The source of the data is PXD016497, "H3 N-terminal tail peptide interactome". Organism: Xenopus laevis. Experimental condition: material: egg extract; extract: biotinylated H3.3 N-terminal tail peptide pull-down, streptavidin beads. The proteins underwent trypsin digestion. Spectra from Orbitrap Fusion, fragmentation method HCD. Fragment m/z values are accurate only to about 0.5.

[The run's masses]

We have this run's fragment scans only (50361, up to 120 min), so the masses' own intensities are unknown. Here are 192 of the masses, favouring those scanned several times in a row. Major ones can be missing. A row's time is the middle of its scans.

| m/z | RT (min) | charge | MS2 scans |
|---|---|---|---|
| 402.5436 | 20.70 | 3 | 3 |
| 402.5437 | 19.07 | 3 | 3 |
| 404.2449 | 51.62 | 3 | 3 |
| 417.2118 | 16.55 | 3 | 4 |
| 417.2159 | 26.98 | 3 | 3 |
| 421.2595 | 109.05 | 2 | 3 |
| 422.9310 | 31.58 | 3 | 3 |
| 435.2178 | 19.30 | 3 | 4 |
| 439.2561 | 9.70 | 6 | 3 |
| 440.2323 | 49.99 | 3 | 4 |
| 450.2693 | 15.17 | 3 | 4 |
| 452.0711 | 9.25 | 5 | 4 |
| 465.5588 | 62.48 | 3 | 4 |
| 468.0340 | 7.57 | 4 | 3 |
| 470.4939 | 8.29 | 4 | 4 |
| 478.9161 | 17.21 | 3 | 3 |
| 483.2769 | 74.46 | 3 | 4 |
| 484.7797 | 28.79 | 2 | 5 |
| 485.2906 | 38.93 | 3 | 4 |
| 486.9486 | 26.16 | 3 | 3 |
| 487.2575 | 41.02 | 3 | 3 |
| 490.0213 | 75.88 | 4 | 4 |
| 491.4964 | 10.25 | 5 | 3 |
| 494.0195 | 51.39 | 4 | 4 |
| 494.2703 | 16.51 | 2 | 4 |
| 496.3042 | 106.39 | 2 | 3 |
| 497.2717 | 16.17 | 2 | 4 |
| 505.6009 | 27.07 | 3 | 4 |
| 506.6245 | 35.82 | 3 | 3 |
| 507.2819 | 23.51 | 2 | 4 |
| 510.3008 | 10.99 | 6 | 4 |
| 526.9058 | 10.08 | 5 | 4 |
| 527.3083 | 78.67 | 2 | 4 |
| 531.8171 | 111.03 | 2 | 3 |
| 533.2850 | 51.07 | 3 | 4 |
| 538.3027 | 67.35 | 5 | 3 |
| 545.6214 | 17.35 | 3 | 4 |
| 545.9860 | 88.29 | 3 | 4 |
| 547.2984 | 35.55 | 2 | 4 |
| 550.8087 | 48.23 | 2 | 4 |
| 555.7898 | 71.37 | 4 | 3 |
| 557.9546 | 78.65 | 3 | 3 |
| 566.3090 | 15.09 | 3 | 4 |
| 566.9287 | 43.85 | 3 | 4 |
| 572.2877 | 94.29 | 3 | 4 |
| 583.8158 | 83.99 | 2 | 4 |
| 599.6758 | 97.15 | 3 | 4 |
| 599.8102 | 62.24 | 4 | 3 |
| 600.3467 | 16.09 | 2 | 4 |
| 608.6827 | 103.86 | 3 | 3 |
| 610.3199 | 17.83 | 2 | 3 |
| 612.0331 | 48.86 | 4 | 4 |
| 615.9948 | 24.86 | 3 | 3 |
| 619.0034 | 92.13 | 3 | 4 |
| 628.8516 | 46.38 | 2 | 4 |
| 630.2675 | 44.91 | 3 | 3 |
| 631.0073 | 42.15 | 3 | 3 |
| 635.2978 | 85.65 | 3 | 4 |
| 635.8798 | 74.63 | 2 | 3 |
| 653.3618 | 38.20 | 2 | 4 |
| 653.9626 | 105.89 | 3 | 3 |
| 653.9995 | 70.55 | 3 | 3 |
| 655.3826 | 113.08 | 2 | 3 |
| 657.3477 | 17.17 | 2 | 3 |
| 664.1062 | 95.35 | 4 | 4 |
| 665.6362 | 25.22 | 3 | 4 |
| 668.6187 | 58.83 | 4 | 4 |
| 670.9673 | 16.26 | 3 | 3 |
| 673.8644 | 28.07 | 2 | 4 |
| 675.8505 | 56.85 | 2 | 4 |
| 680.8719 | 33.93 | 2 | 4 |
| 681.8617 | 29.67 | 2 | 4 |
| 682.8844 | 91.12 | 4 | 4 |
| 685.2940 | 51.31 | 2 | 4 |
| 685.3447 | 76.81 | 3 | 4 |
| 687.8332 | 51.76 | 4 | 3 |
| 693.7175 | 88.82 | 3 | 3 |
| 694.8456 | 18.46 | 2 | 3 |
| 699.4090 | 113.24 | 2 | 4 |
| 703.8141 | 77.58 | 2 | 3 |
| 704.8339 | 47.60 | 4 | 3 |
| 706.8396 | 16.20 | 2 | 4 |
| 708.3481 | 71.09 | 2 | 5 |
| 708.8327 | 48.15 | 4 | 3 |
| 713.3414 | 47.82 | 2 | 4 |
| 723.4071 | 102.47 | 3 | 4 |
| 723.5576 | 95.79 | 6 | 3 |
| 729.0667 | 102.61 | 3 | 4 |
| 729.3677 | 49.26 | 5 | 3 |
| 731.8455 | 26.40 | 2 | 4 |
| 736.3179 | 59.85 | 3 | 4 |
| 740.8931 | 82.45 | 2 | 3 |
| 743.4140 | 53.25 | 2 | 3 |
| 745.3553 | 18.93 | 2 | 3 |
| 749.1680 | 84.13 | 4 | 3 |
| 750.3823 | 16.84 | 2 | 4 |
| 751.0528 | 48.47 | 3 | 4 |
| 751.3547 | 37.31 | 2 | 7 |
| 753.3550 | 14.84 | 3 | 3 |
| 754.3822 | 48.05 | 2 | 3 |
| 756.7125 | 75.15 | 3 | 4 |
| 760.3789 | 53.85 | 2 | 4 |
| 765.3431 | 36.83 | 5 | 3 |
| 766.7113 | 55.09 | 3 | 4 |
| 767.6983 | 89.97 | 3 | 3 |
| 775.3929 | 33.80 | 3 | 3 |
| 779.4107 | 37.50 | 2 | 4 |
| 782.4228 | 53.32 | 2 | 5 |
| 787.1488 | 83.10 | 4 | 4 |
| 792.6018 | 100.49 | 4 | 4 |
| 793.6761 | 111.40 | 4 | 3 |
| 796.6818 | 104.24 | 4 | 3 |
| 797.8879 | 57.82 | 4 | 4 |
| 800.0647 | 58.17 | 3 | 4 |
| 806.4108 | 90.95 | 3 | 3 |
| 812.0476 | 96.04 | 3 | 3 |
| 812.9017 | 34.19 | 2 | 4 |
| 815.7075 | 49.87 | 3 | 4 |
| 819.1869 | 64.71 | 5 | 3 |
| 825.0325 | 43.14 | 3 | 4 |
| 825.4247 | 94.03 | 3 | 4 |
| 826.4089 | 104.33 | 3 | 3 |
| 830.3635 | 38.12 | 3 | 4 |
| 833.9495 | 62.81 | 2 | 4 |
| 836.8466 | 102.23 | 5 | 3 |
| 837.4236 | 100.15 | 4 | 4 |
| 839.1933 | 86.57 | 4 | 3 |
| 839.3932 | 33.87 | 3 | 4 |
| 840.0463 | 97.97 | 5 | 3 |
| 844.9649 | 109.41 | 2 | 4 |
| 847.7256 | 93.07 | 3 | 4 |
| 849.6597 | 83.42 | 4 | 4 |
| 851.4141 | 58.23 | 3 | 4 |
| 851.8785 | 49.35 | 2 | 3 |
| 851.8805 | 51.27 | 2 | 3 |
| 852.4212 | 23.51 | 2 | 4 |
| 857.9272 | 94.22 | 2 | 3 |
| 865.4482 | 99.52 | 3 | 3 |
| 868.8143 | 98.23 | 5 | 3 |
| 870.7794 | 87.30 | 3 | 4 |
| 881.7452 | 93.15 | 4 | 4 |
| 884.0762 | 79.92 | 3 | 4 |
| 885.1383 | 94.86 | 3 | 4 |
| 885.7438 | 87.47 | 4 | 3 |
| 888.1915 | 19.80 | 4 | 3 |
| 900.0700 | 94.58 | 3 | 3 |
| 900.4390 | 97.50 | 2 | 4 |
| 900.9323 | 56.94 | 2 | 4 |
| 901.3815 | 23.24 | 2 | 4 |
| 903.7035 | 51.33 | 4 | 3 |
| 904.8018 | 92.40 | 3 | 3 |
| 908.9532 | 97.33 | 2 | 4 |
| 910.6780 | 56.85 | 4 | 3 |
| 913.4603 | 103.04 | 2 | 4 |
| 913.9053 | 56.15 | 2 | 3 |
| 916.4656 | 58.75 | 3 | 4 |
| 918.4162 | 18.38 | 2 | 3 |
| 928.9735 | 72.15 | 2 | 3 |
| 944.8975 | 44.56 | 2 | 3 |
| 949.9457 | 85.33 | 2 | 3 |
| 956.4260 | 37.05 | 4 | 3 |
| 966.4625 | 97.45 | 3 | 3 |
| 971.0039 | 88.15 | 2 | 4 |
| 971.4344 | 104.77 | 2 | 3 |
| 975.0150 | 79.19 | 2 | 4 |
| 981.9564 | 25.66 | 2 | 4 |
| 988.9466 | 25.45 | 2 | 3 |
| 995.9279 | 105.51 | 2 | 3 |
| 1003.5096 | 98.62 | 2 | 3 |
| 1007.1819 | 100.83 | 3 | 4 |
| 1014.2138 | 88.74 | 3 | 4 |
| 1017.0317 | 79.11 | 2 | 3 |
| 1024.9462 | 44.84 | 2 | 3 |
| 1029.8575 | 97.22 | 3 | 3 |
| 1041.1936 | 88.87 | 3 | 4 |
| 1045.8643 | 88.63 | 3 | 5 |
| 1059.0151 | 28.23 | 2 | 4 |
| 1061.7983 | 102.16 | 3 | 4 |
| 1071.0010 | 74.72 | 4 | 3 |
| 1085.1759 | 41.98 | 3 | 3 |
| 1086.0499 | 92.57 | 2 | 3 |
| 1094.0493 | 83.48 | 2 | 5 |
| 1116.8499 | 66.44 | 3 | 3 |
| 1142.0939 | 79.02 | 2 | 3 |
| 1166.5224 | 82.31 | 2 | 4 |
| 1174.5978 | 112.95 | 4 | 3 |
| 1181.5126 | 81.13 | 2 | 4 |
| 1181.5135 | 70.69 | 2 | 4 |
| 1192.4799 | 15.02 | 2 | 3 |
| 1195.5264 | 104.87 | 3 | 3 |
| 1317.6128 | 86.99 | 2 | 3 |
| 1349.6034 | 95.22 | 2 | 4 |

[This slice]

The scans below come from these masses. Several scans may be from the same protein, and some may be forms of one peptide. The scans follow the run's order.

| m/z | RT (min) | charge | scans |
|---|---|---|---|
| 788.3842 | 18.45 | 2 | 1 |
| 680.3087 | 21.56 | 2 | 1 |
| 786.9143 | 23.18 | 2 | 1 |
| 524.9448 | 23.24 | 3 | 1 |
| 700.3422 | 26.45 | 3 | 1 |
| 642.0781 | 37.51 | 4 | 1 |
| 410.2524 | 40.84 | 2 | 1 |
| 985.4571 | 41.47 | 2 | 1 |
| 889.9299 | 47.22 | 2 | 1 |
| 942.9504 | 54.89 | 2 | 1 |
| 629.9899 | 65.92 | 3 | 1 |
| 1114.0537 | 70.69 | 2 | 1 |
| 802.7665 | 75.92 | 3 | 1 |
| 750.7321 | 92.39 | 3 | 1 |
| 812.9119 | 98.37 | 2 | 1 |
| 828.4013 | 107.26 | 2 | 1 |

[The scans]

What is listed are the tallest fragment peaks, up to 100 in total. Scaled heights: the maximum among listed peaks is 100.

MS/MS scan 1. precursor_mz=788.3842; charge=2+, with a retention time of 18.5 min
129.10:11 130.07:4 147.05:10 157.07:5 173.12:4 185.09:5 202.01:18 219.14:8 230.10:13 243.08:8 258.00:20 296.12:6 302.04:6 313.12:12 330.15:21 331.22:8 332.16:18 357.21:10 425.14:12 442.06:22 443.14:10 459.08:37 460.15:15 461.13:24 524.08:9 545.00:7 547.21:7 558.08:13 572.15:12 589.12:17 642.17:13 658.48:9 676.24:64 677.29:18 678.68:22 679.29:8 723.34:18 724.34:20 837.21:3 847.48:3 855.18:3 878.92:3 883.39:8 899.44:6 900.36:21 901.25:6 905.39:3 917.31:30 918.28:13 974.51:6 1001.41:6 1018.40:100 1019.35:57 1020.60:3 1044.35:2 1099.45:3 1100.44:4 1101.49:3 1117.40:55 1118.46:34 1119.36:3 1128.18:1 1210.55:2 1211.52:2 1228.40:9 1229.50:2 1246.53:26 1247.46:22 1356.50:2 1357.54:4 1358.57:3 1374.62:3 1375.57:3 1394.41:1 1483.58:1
Top candidate: SNQEVTQLSQEGQK (99%)
Explained peaks:
1018.40  y9+
676.24  y6+
1019.35  y9+ 13C
1117.40  y10+
459.08  b4+
1118.46  y10+ 13C
917.31  y8+
1246.53  y11+
461.13  y4+
442.06  b4-NH3+
1247.46  y11+ 13C
900.36  b8+
330.15  b3+
258.00  y2-NH3+
202.01  b2+
677.29  y6+ 13C
332.16  y3+
589.12  y5+
460.15  b4+ 13C
558.08  b5+
642.17  b6-NH3+
918.28  y8+ 13C
313.12  b3-NH3+
572.15  y5-NH3+
129.10  y1-H2O+
147.05  y1+
883.39  b8-NH3+
901.25  b8+ 13C
302.04  a3+
899.44  y8-H2O+
1001.41  y9-NH3+
185.09  b2-NH3+
1100.44  y10-NH3+
1357.54  y12-NH3+
1101.49  y10-NH3+ 13C
1099.45  y10-H2O+
1358.57  y12-NH3+ 13C
1374.62  y12+
1356.50  y12-H2O+

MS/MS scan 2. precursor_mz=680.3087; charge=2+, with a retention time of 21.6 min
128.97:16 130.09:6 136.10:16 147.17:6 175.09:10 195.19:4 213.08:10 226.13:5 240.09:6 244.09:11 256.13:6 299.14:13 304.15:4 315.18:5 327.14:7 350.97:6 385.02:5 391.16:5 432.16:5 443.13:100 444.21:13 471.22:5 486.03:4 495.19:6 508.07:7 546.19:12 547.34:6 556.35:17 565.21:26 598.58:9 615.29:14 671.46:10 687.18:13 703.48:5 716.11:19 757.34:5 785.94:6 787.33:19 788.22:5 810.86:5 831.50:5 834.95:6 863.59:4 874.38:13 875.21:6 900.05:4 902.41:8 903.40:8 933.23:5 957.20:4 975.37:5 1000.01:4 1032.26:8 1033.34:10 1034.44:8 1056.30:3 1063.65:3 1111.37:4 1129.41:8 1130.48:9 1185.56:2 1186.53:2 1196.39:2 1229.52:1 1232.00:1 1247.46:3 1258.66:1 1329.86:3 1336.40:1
Top candidate: [Acetyl]-STPGTSATGDPGNR (99%)
Explained peaks:
443.13  y4+
565.21  y12++
787.33  y8+
716.11  y7+
556.35  y12-H2O++
615.29  y6+
444.21  y4+ 13C
874.38  y9+
213.08  b2-H2O+
671.46  parent-H2O++
175.09  y1+
1032.26  y11+
1129.41  y12+
875.21  y9+ 13C
788.22  y8+ 13C
975.37  y10+
385.02  b4+
486.03  b5+
1111.37  y12-H2O+
1185.56  b13+

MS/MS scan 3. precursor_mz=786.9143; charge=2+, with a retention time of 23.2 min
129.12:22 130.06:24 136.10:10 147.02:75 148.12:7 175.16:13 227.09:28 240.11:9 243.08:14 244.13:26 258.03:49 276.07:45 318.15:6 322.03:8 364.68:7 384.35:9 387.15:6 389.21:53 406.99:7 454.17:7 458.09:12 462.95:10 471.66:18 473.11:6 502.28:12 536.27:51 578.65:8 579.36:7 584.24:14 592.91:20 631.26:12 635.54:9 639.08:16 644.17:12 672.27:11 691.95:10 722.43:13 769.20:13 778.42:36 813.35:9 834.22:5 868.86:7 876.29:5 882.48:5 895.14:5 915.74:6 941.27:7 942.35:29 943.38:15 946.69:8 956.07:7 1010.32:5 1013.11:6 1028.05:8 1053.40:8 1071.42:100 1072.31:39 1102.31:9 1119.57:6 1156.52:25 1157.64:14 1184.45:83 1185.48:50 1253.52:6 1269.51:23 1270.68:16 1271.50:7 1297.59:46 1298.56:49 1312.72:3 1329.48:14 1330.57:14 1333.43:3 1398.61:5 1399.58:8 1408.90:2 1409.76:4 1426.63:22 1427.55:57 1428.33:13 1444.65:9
Top candidate: SRPINSGTEEILEK (99%)
Explained peaks:
1071.42  b10+
1184.45  b11+
147.02  y1+
389.21  y3+
536.27  b10++
1185.48  b11+ 13C
258.03  y2-H2O+
1297.59  b12+
276.07  y2+
1072.31  b10+ 13C
942.35  b9+
227.09  b2-NH3+
244.13  b2+
1156.52  a11+
130.06  y1-NH3+
1426.63  b13+
592.91  b11++
471.66  b9++
943.38  b9+ 13C
1329.48  y12+
1330.57  y12+ 13C
631.26  y5+
502.28  y4+
813.35  b8+
1053.40  b10-H2O+
454.17  b4+
1119.57  y10+
1398.61  a13+
1409.76  b13-NH3+
1312.72  y12-NH3+

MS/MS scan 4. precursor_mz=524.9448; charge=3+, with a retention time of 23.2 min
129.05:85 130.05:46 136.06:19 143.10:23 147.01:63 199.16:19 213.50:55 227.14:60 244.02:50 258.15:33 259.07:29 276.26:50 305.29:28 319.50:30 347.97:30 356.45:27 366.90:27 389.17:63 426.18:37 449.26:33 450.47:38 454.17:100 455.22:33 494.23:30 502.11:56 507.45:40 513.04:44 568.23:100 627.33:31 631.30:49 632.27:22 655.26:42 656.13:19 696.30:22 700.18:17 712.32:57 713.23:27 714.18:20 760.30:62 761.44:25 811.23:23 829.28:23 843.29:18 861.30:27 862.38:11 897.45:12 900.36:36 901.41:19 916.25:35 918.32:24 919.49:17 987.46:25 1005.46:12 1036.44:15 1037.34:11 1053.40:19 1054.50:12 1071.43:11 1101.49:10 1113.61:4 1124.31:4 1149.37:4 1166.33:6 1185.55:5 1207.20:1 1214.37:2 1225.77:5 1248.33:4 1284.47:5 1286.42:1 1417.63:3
The same neutral mass as scan 3, in a different charge state and at about the same time. Shared peaks include that scan's b2+, b4+, b10+, y1+, y2+, y3+, y4+ and y5+.
Top candidate: SRPINSGTEEILEK (99%)
Explained peaks:
568.23  b5+
454.17  b4+
129.05  y1-H2O+
147.01  y1+
389.17  y3+
760.30  y6+
712.32  b7+
502.11  y4+
244.02  b2+
276.26  y2+
631.30  y5+
655.26  b6+
455.22  b4+ 13C
713.23  b7+ 13C
356.45  b7++
861.30  y7+
761.44  y6+ 13C
987.46  y9-H2O+
918.32  y8+
632.27  y5+ 13C
656.13  b6+ 13C
1053.40  b10-H2O+
919.49  y8+ 13C
1005.46  y9+
1054.50  b10-H2O+ 13C
1071.43  b10+
862.38  y7+ 13C
1101.49  y10-H2O+

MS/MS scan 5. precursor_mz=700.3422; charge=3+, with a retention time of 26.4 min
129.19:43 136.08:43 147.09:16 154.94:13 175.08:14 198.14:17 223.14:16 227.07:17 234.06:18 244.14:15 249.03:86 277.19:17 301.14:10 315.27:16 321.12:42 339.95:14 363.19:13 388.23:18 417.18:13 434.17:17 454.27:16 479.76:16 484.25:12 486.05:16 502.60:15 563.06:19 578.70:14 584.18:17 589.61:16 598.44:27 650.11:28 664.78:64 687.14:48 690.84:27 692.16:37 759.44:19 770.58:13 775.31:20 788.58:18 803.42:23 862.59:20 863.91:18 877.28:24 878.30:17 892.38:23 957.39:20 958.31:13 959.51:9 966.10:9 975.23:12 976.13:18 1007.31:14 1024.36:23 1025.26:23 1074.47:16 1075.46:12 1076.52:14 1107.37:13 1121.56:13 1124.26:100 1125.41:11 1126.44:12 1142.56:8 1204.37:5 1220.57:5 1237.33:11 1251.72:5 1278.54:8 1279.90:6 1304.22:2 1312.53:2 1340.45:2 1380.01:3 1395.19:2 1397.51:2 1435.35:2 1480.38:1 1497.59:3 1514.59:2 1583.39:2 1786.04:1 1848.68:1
Top candidate: KGTSGSEQLSVFGQNSGASEK with an M+1 precursor (99%)
Explained peaks:
129.19  y1-H2O+
692.16  y7+
877.28  y9+
1024.36  y10+
775.31  b8+
957.39  y19++ or b10-H2O+
388.23  b8++
878.30  y9+ 13C
434.17  y4+
147.09  y1+
1074.47  b11+
1007.31  y10-NH3+
417.18  y4-NH3+
363.19  y3+
1075.46  b11+ 13C
975.23  b10+
1278.54  b13+
1204.37  b12-NH3+

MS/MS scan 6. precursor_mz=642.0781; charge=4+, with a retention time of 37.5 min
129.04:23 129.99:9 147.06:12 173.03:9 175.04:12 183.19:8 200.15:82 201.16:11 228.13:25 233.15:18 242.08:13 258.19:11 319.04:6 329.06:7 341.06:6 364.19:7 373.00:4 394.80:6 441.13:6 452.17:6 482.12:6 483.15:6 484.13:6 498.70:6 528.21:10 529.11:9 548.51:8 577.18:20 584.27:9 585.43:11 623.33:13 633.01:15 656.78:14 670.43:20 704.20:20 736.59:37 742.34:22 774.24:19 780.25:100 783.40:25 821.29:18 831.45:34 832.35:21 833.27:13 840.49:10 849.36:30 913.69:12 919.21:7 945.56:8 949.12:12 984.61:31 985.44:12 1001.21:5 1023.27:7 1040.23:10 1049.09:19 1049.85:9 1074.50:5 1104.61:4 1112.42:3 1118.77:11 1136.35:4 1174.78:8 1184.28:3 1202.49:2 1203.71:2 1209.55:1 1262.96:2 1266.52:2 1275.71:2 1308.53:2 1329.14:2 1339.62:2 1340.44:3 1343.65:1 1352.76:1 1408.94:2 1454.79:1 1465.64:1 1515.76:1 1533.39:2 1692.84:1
Top candidate: NILQEAAKQDDHEQLKGELTER (99%)
Explained peaks:
780.25  y20+++
200.15  a2+
736.59  y19-H2O+++
984.61  y17++
849.36  y14++
228.13  b2+
742.34  y19+++
704.20  y6+
670.43  y11++
1049.09  y18++
633.01  y16+++
656.78  y17+++
175.04  y1+
913.69  y15++
949.12  y16++
840.49  y14-H2O++ or a8+
945.56  y8+
498.70  b9++
452.17  b4-NH3+
341.06  b3+
1202.49  y10+
1339.62  y11+
1454.79  y12+

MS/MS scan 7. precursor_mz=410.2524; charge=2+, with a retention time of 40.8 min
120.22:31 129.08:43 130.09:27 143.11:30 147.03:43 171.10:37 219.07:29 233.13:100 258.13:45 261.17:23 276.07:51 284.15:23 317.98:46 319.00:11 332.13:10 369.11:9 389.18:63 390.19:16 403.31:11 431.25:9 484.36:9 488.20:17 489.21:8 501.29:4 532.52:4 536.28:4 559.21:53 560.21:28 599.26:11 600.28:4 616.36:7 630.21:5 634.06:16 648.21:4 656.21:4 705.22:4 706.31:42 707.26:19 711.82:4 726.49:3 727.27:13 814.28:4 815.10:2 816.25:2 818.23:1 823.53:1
Top candidate: IFAVIEK (99%)
Explained peaks:
233.13  a2+
389.18  y3+
559.21  y5+
276.07  y2+
129.08  y1-H2O+
147.03  y1+
706.31  y6+
261.17  b2+
707.26  y6+ 13C
488.20  y4+
390.19  y3+ 13C
332.13  b3+
431.25  b4+

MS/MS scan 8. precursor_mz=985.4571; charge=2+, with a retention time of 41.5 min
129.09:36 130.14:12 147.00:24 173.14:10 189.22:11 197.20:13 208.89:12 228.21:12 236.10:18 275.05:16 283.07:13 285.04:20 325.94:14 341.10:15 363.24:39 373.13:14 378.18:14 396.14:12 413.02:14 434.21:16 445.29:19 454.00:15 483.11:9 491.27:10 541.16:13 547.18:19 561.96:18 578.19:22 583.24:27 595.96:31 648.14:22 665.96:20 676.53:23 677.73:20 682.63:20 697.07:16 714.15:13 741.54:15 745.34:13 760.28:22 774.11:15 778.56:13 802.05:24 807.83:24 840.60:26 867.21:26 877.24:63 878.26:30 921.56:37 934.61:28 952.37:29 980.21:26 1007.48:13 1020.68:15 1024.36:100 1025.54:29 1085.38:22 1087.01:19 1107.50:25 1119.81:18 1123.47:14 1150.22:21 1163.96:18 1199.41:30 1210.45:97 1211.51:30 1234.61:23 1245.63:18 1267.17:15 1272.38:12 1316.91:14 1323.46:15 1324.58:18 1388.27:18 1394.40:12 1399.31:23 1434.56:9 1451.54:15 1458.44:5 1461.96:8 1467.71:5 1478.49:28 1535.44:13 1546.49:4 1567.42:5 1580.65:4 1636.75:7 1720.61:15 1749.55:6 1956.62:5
Top candidate: GTSGSEQLSVFGQNSGASEK (99%)
Explained peaks:
1024.36  y10+
1210.45  y12+
877.24  y9+
363.24  y3+
129.09  y1-H2O+
878.26  y9+ 13C
1211.51  y12+ 13C
1025.54  y10+ 13C
147.00  y1+
578.19  y6+
760.28  b8+
285.04  b4-H2O+
275.05  a4+
434.21  y4+
1451.54  y14+
1323.46  y13+
1123.47  y11+
491.27  y5+
1434.56  y14-NH3+
1580.65  y15+

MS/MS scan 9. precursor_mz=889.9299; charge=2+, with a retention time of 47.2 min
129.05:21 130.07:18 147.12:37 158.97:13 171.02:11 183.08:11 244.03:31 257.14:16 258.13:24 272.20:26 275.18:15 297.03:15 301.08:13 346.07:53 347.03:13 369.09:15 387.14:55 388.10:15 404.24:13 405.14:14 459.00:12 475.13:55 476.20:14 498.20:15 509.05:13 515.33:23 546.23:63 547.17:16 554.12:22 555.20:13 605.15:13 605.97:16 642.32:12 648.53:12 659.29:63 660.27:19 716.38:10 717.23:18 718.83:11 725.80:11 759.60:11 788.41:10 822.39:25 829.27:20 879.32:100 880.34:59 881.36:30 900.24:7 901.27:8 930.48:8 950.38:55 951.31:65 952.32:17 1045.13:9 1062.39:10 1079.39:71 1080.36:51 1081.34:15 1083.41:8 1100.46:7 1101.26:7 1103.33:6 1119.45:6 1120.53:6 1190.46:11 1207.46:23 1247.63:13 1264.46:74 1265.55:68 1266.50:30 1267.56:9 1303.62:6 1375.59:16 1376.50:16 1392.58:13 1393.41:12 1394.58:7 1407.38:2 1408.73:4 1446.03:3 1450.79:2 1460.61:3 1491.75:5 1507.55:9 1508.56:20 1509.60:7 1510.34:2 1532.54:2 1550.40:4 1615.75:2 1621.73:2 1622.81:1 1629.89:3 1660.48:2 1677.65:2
Top candidate: TGLDQGQEAGYLAEAQK (99%)
Explained peaks:
879.32  y8+
1264.46  y12+
1079.39  y10+
1265.55  y12+ 13C
659.29  y6+
546.23  y5+
880.34  y8+ 13C
950.38  y9+
387.14  b4+
475.13  y4+
346.07  y3+
1080.36  y10+ 13C
147.12  y1+
244.03  a3+
272.20  b3+
822.39  y7+
1207.46  y11+
554.12  b6-H2O+
129.05  y1-H2O+
829.27  b8+
660.27  y6+ 13C
257.14  y2-H2O+
1376.50  y13-NH3+ 13C
1375.59  y13-NH3+
547.17  y5+ 13C
498.20  b5-NH3+
275.18  y2+
369.09  b4-H2O+
388.10  b4+ 13C
476.20  y4+ 13C
158.97  b2+
1392.58  y13+
1393.41  y13+ 13C
642.32  y6-NH3+
1190.46  y11-NH3+
1062.39  y10-NH3+
1507.55  y14+
900.24  b9+
1120.53  b11+
1103.33  b11-NH3+
1677.65  y16+
1615.75  b16-NH3+

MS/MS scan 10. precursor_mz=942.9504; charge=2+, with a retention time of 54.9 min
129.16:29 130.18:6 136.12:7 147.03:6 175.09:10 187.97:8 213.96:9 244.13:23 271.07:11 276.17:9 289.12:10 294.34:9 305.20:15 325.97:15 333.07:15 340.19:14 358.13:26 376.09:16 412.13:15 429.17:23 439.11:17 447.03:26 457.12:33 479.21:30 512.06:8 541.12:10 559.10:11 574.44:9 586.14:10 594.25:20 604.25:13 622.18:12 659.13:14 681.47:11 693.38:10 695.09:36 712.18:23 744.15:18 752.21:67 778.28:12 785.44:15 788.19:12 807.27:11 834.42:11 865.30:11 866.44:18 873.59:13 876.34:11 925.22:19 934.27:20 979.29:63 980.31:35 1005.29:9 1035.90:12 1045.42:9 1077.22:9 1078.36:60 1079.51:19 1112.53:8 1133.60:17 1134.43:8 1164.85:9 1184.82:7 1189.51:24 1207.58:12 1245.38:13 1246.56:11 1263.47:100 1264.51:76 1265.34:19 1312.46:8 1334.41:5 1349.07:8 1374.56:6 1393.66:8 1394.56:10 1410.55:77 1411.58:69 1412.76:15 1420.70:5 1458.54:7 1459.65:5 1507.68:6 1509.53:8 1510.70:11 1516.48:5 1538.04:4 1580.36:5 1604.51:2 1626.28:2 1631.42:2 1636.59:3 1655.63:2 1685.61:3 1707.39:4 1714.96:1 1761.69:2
Top candidate: SGSGSVFGQVNLGTDSSGTK (99%)
Explained peaks:
1263.47  y13+
1410.55  y14+
1264.51  y13+ 13C
1411.58  y14+ 13C
752.21  y8+
979.29  y10+
1078.36  y11+
695.09  y7+
980.31  y10+ 13C
457.12  b6-H2O+
479.21  y5+
358.13  b5-H2O+
447.03  a6+
1189.51  y12-NH3+
594.25  y6+ or a7+
1079.51  y11+ 13C
1133.60  b12+
376.09  b5+
305.20  y3+
604.25  b7-H2O+ or y12++
1245.38  y13-H2O+
622.18  b7+
271.07  b4-H2O+
1246.56  y13-H2O+ 13C
865.30  y9+
807.27  b9+
289.12  b4+
213.96  b3-H2O+
1509.53  y15+
1393.66  y14-NH3+
1134.43  b12+ 13C
147.03  y1+
1580.36  b17+
1636.59  y17-NH3+

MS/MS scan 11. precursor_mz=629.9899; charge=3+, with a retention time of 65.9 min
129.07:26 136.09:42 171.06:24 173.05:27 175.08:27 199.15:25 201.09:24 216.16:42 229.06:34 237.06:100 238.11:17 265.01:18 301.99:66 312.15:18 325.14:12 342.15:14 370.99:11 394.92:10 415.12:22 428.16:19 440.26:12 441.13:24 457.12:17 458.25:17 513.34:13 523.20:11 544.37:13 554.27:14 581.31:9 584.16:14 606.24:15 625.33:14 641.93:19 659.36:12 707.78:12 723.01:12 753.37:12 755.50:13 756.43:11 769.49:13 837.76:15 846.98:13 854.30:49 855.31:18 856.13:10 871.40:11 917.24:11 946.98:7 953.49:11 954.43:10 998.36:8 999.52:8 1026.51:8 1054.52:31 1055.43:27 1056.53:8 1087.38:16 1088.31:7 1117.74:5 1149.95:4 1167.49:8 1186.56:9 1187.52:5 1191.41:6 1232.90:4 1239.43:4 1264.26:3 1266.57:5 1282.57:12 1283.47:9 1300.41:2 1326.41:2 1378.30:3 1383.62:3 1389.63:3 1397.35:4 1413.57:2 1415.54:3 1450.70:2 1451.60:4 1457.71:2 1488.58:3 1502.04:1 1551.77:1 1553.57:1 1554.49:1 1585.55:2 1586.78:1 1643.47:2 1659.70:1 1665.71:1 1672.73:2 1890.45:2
Top candidate: TYNNLDITVTQALEHR (99%)
Explained peaks:
237.06  a2+
854.30  y7+
136.09  immonium Y
1054.52  y9+
175.08  y1+
441.13  y3+
641.93  y11++
428.16  y11+++ or y7++
312.15  y2+
855.31  y7+ 13C
265.01  b2+
606.24  b5+
625.33  y5+
584.16  y10++
554.27  y4+
755.50  y13++
1282.57  y11+
753.37  y6+
953.49  y8+
1283.47  y11+ 13C
1167.49  y10+

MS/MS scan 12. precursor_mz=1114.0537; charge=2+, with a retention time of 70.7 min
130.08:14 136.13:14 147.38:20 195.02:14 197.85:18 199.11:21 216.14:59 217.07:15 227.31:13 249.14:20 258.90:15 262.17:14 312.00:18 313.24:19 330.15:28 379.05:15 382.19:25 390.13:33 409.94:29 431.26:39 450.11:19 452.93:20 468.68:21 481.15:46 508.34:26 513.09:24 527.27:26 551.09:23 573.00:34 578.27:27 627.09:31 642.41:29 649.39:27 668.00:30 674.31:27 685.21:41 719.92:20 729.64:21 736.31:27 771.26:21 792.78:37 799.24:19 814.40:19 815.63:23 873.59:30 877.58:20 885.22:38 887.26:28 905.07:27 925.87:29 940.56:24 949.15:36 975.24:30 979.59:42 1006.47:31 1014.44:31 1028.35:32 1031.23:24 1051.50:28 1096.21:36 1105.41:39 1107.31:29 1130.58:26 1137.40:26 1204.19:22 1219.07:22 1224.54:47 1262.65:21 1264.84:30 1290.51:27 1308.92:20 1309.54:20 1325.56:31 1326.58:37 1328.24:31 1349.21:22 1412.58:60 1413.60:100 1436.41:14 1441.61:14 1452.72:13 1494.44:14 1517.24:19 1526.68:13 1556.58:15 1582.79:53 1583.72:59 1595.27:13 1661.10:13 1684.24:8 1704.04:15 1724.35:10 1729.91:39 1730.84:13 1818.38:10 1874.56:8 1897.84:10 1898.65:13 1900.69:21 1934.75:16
Top candidate: QSNPAFGLSTSSQSVSAFGQVK (99%)
Explained peaks:
1412.58  y14+
1583.72  y16+ 13C
216.14  b2+
1582.79  y16+
1224.54  y12+
481.15  b5-NH3+
685.21  b7-NH3+
1105.41  parent-H2O++
431.26  y4+
1729.91  y17+
1006.47  y20++
1325.56  y13+
330.15  b3+
736.31  y7+
578.27  y5+
649.39  y6+
674.31  a7+
1137.40  y11+
815.63  b8+
199.11  b2-NH3+
313.24  b3-NH3+
312.00  b3-H2O+
130.08  y1-NH3+
1898.65  y19+ 13C
1730.84  y17+ 13C
1897.84  y19+

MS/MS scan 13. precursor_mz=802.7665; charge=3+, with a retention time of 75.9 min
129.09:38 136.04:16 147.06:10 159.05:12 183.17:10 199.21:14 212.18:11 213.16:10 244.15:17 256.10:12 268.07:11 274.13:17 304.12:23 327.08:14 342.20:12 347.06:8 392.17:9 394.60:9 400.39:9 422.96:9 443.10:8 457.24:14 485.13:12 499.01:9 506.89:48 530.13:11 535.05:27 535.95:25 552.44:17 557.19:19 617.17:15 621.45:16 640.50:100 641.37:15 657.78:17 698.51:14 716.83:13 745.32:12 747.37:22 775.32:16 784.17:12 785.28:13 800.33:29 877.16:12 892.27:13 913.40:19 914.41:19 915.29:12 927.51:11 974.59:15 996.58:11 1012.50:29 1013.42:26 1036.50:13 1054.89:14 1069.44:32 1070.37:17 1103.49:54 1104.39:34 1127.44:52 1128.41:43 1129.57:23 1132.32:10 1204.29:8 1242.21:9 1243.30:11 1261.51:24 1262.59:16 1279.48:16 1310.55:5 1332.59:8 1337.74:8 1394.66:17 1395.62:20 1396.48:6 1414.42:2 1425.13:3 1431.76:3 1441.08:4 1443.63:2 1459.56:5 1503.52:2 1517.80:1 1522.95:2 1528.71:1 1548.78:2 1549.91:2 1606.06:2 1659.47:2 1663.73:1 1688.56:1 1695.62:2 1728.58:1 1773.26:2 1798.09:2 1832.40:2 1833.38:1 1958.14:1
Top candidate: RMGLVDQLVDPLGPGLKSPEER (99%)
Explained peaks:
640.50  y12++
1127.44  b10+
506.89  b9++ or y9++
1128.41  b10+ 13C
129.09  a1+
1069.44  y10+
800.33  b7+
1012.50  y9+ or b9+
304.12  y2+
747.37  y14++
913.40  b8+
557.19  b5+
1070.37  y10+ 13C
1394.66  y13+ or b13+
775.32  b15++
1279.48  y12+
617.17  y5+
327.08  b3-H2O+
457.24  b8++
745.32  y6+
530.13  y4+
1337.74  b12+
1548.78  b15+

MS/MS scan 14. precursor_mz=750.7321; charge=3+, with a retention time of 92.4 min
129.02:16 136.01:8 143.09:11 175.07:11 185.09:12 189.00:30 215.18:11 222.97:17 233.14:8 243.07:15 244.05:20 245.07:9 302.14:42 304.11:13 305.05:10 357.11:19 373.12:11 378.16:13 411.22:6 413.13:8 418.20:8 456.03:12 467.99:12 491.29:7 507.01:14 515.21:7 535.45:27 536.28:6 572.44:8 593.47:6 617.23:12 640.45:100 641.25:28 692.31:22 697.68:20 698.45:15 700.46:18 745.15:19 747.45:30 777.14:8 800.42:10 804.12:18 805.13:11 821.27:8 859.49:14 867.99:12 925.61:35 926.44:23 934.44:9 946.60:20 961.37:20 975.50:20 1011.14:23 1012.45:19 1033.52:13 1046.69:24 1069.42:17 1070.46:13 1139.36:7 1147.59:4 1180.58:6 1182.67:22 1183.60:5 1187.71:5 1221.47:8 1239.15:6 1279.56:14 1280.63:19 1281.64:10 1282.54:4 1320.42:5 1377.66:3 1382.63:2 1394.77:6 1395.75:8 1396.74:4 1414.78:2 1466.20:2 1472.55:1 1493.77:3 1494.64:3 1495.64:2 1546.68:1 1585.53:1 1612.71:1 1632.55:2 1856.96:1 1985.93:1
Relative to scan 13, the neutral mass is about 156.10 Da lighter. Shared peaks include scan 13's y2+, y5+, y10+, y12+, y12++ and y14++.
Top candidate: MGLVDQLVDPLGPGLKSPEER (99%)
Explained peaks:
640.45  y12++
302.14  b3+
925.61  y17++
189.00  b2+
747.45  y14++
535.45  y10++
1182.67  y11+
975.50  y18++
697.68  y13++
1012.45  y9+
804.12  y15++
1069.42  y10+
507.01  y9++
1279.56  y12+
304.11  y2+
1070.46  y10+ 13C
867.99  y16++
617.23  y5+
175.07  y1+
373.12  y6++ or a4+
1394.77  y13+
1183.60  y11+ 13C
1493.77  y14+
1377.66  y13-NH3+
1494.64  y14+ 13C

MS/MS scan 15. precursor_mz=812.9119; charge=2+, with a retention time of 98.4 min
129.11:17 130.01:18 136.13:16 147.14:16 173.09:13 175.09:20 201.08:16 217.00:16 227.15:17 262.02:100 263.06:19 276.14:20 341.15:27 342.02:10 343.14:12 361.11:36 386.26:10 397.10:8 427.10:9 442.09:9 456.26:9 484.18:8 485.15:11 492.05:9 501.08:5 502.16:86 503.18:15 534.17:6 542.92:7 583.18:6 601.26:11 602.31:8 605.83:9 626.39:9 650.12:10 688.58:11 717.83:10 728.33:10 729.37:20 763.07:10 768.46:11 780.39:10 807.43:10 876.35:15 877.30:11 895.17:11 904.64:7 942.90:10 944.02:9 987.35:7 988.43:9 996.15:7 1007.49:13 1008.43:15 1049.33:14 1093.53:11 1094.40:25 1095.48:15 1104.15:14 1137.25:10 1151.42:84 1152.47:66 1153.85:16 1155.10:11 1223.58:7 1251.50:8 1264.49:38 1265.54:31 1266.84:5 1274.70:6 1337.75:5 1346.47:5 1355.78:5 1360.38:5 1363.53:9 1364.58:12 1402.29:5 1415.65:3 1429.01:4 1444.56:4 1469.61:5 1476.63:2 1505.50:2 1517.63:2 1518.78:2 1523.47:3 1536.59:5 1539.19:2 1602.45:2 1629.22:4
Top candidate: FNVLGSMFQVPETR (99%)
Explained peaks:
262.02  b2+
502.16  y4+
1151.42  y10+
1152.47  y10+ 13C
1264.49  y11+
361.11  b3+
1265.54  y11+ 13C
1094.40  y9+
276.14  y2+
175.09  y1+
729.37  y6+
1095.48  y9+ 13C
876.35  y7+
1007.49  y8+
343.14  b3-H2O+
601.26  y5+
485.15  y4-NH3+
1363.53  y12+
456.26  b4-H2O+
484.18  y4-H2O+
583.18  y5-H2O+

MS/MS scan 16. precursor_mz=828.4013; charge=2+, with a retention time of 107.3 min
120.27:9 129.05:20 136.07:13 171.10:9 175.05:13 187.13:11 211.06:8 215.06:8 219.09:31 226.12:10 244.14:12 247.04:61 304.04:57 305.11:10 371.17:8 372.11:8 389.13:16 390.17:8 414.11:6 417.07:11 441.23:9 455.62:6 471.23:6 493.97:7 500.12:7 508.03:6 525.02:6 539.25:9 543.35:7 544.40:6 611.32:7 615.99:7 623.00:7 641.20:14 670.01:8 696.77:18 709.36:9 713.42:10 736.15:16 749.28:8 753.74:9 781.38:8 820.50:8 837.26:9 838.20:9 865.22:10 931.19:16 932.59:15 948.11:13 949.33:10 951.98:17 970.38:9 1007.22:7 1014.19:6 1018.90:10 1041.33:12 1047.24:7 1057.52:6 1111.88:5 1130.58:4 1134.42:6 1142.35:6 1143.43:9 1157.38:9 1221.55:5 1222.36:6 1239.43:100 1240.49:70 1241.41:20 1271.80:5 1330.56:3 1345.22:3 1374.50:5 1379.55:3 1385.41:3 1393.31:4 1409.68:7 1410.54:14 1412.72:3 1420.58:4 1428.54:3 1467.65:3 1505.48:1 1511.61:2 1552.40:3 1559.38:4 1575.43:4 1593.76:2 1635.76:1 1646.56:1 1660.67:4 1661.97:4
Top candidate: M[Oxidation]VGLPTAFDMMLTGR (99%)
Explained peaks:
1239.43  y11+
1240.49  y11+ 13C
247.04  b2+
304.04  b3+
219.09  a2+
389.13  a4+
175.05  y1+
1041.33  y9+
417.07  b4+
970.38  y8+
215.06  y2-NH3+
1409.68  y13+
1142.35  y10+
1222.36  y11-NH3+
1221.55  y11-H2O+

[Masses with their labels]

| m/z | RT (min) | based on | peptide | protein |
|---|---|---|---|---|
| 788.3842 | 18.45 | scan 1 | SNQEVTQLSQEGQK | a variant or close relative of Trifunctional enzyme subunit alpha, mitochondrial (A0A974CZF0) |
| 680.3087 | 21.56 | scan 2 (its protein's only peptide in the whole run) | [Acetyl]-STPGTSATGDPGNR | vamp1.L (rests on one peptide) |
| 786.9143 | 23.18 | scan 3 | SRPINSGTEEILEK | Trifunctional enzyme subunit alpha, mitochondrial (A0A974CZF0) |
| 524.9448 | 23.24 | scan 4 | SRPINSGTEEILEK | Trifunctional enzyme subunit alpha, mitochondrial (A0A974CZF0) |
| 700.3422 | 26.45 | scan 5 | KGTSGSEQLSVFGQNSGASEK with an M+1 precursor | mcm3ap.L |
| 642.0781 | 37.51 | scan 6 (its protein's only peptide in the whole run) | NILQEAAKQDDHEQLKGELTER | spc25 (rests on one peptide) |
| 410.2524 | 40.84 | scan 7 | IFAVIEK | LOC733265 protein (A1L3E1) |
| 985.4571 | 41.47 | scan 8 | GTSGSEQLSVFGQNSGASEK | mcm3ap.L |
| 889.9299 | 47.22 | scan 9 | TGLDQGQEAGYLAEAQK | Trifunctional enzyme subunit alpha, mitochondrial (A0A974CZF0) |
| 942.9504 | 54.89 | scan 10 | SGSGSVFGQVNLGTDSSGTK | mcm3ap.L |
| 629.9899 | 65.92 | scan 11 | TYNNLDITVTQALEHR | prkag2.S |
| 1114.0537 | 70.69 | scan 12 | QSNPAFGLSTSSQSVSAFGQVK | mcm3ap.L |
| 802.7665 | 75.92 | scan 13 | RMGLVDQLVDPLGPGLKSPEER | Trifunctional enzyme subunit alpha, mitochondrial (A0A974CZF0) |
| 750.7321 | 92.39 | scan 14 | MGLVDQLVDPLGPGLKSPEER | Trifunctional enzyme subunit alpha, mitochondrial (A0A974CZF0) |
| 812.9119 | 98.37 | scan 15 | FNVLGSMFQVPETR | LOC733265 protein (A1L3E1) |
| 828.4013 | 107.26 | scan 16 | M[Oxidation]VGLPTAFDMMLTGR | Trifunctional enzyme subunit alpha, mitochondrial (A0A974CZF0) |

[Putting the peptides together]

- Scans 1, 3, 4, 9, 13, 14 and 16: 6 peptides of Trifunctional enzyme subunit alpha, mitochondrial (XELAEV_18028315mg, A0A974CZF0) or of its close relatives.
- Scans 5, 8, 10 and 12: 4 peptides of Germinal-center associated nuclear protein (mcm3ap.L, A0A1L8EWK2). These scans cover residues 256-277, 440-460 and 468-487 of its 2371 residues.
- Scans 7 and 15: 2 peptides of LOC733265 protein (LOC733265, A1L3E1). These scans cover residues 19-32 and 111-117 of its 427 residues.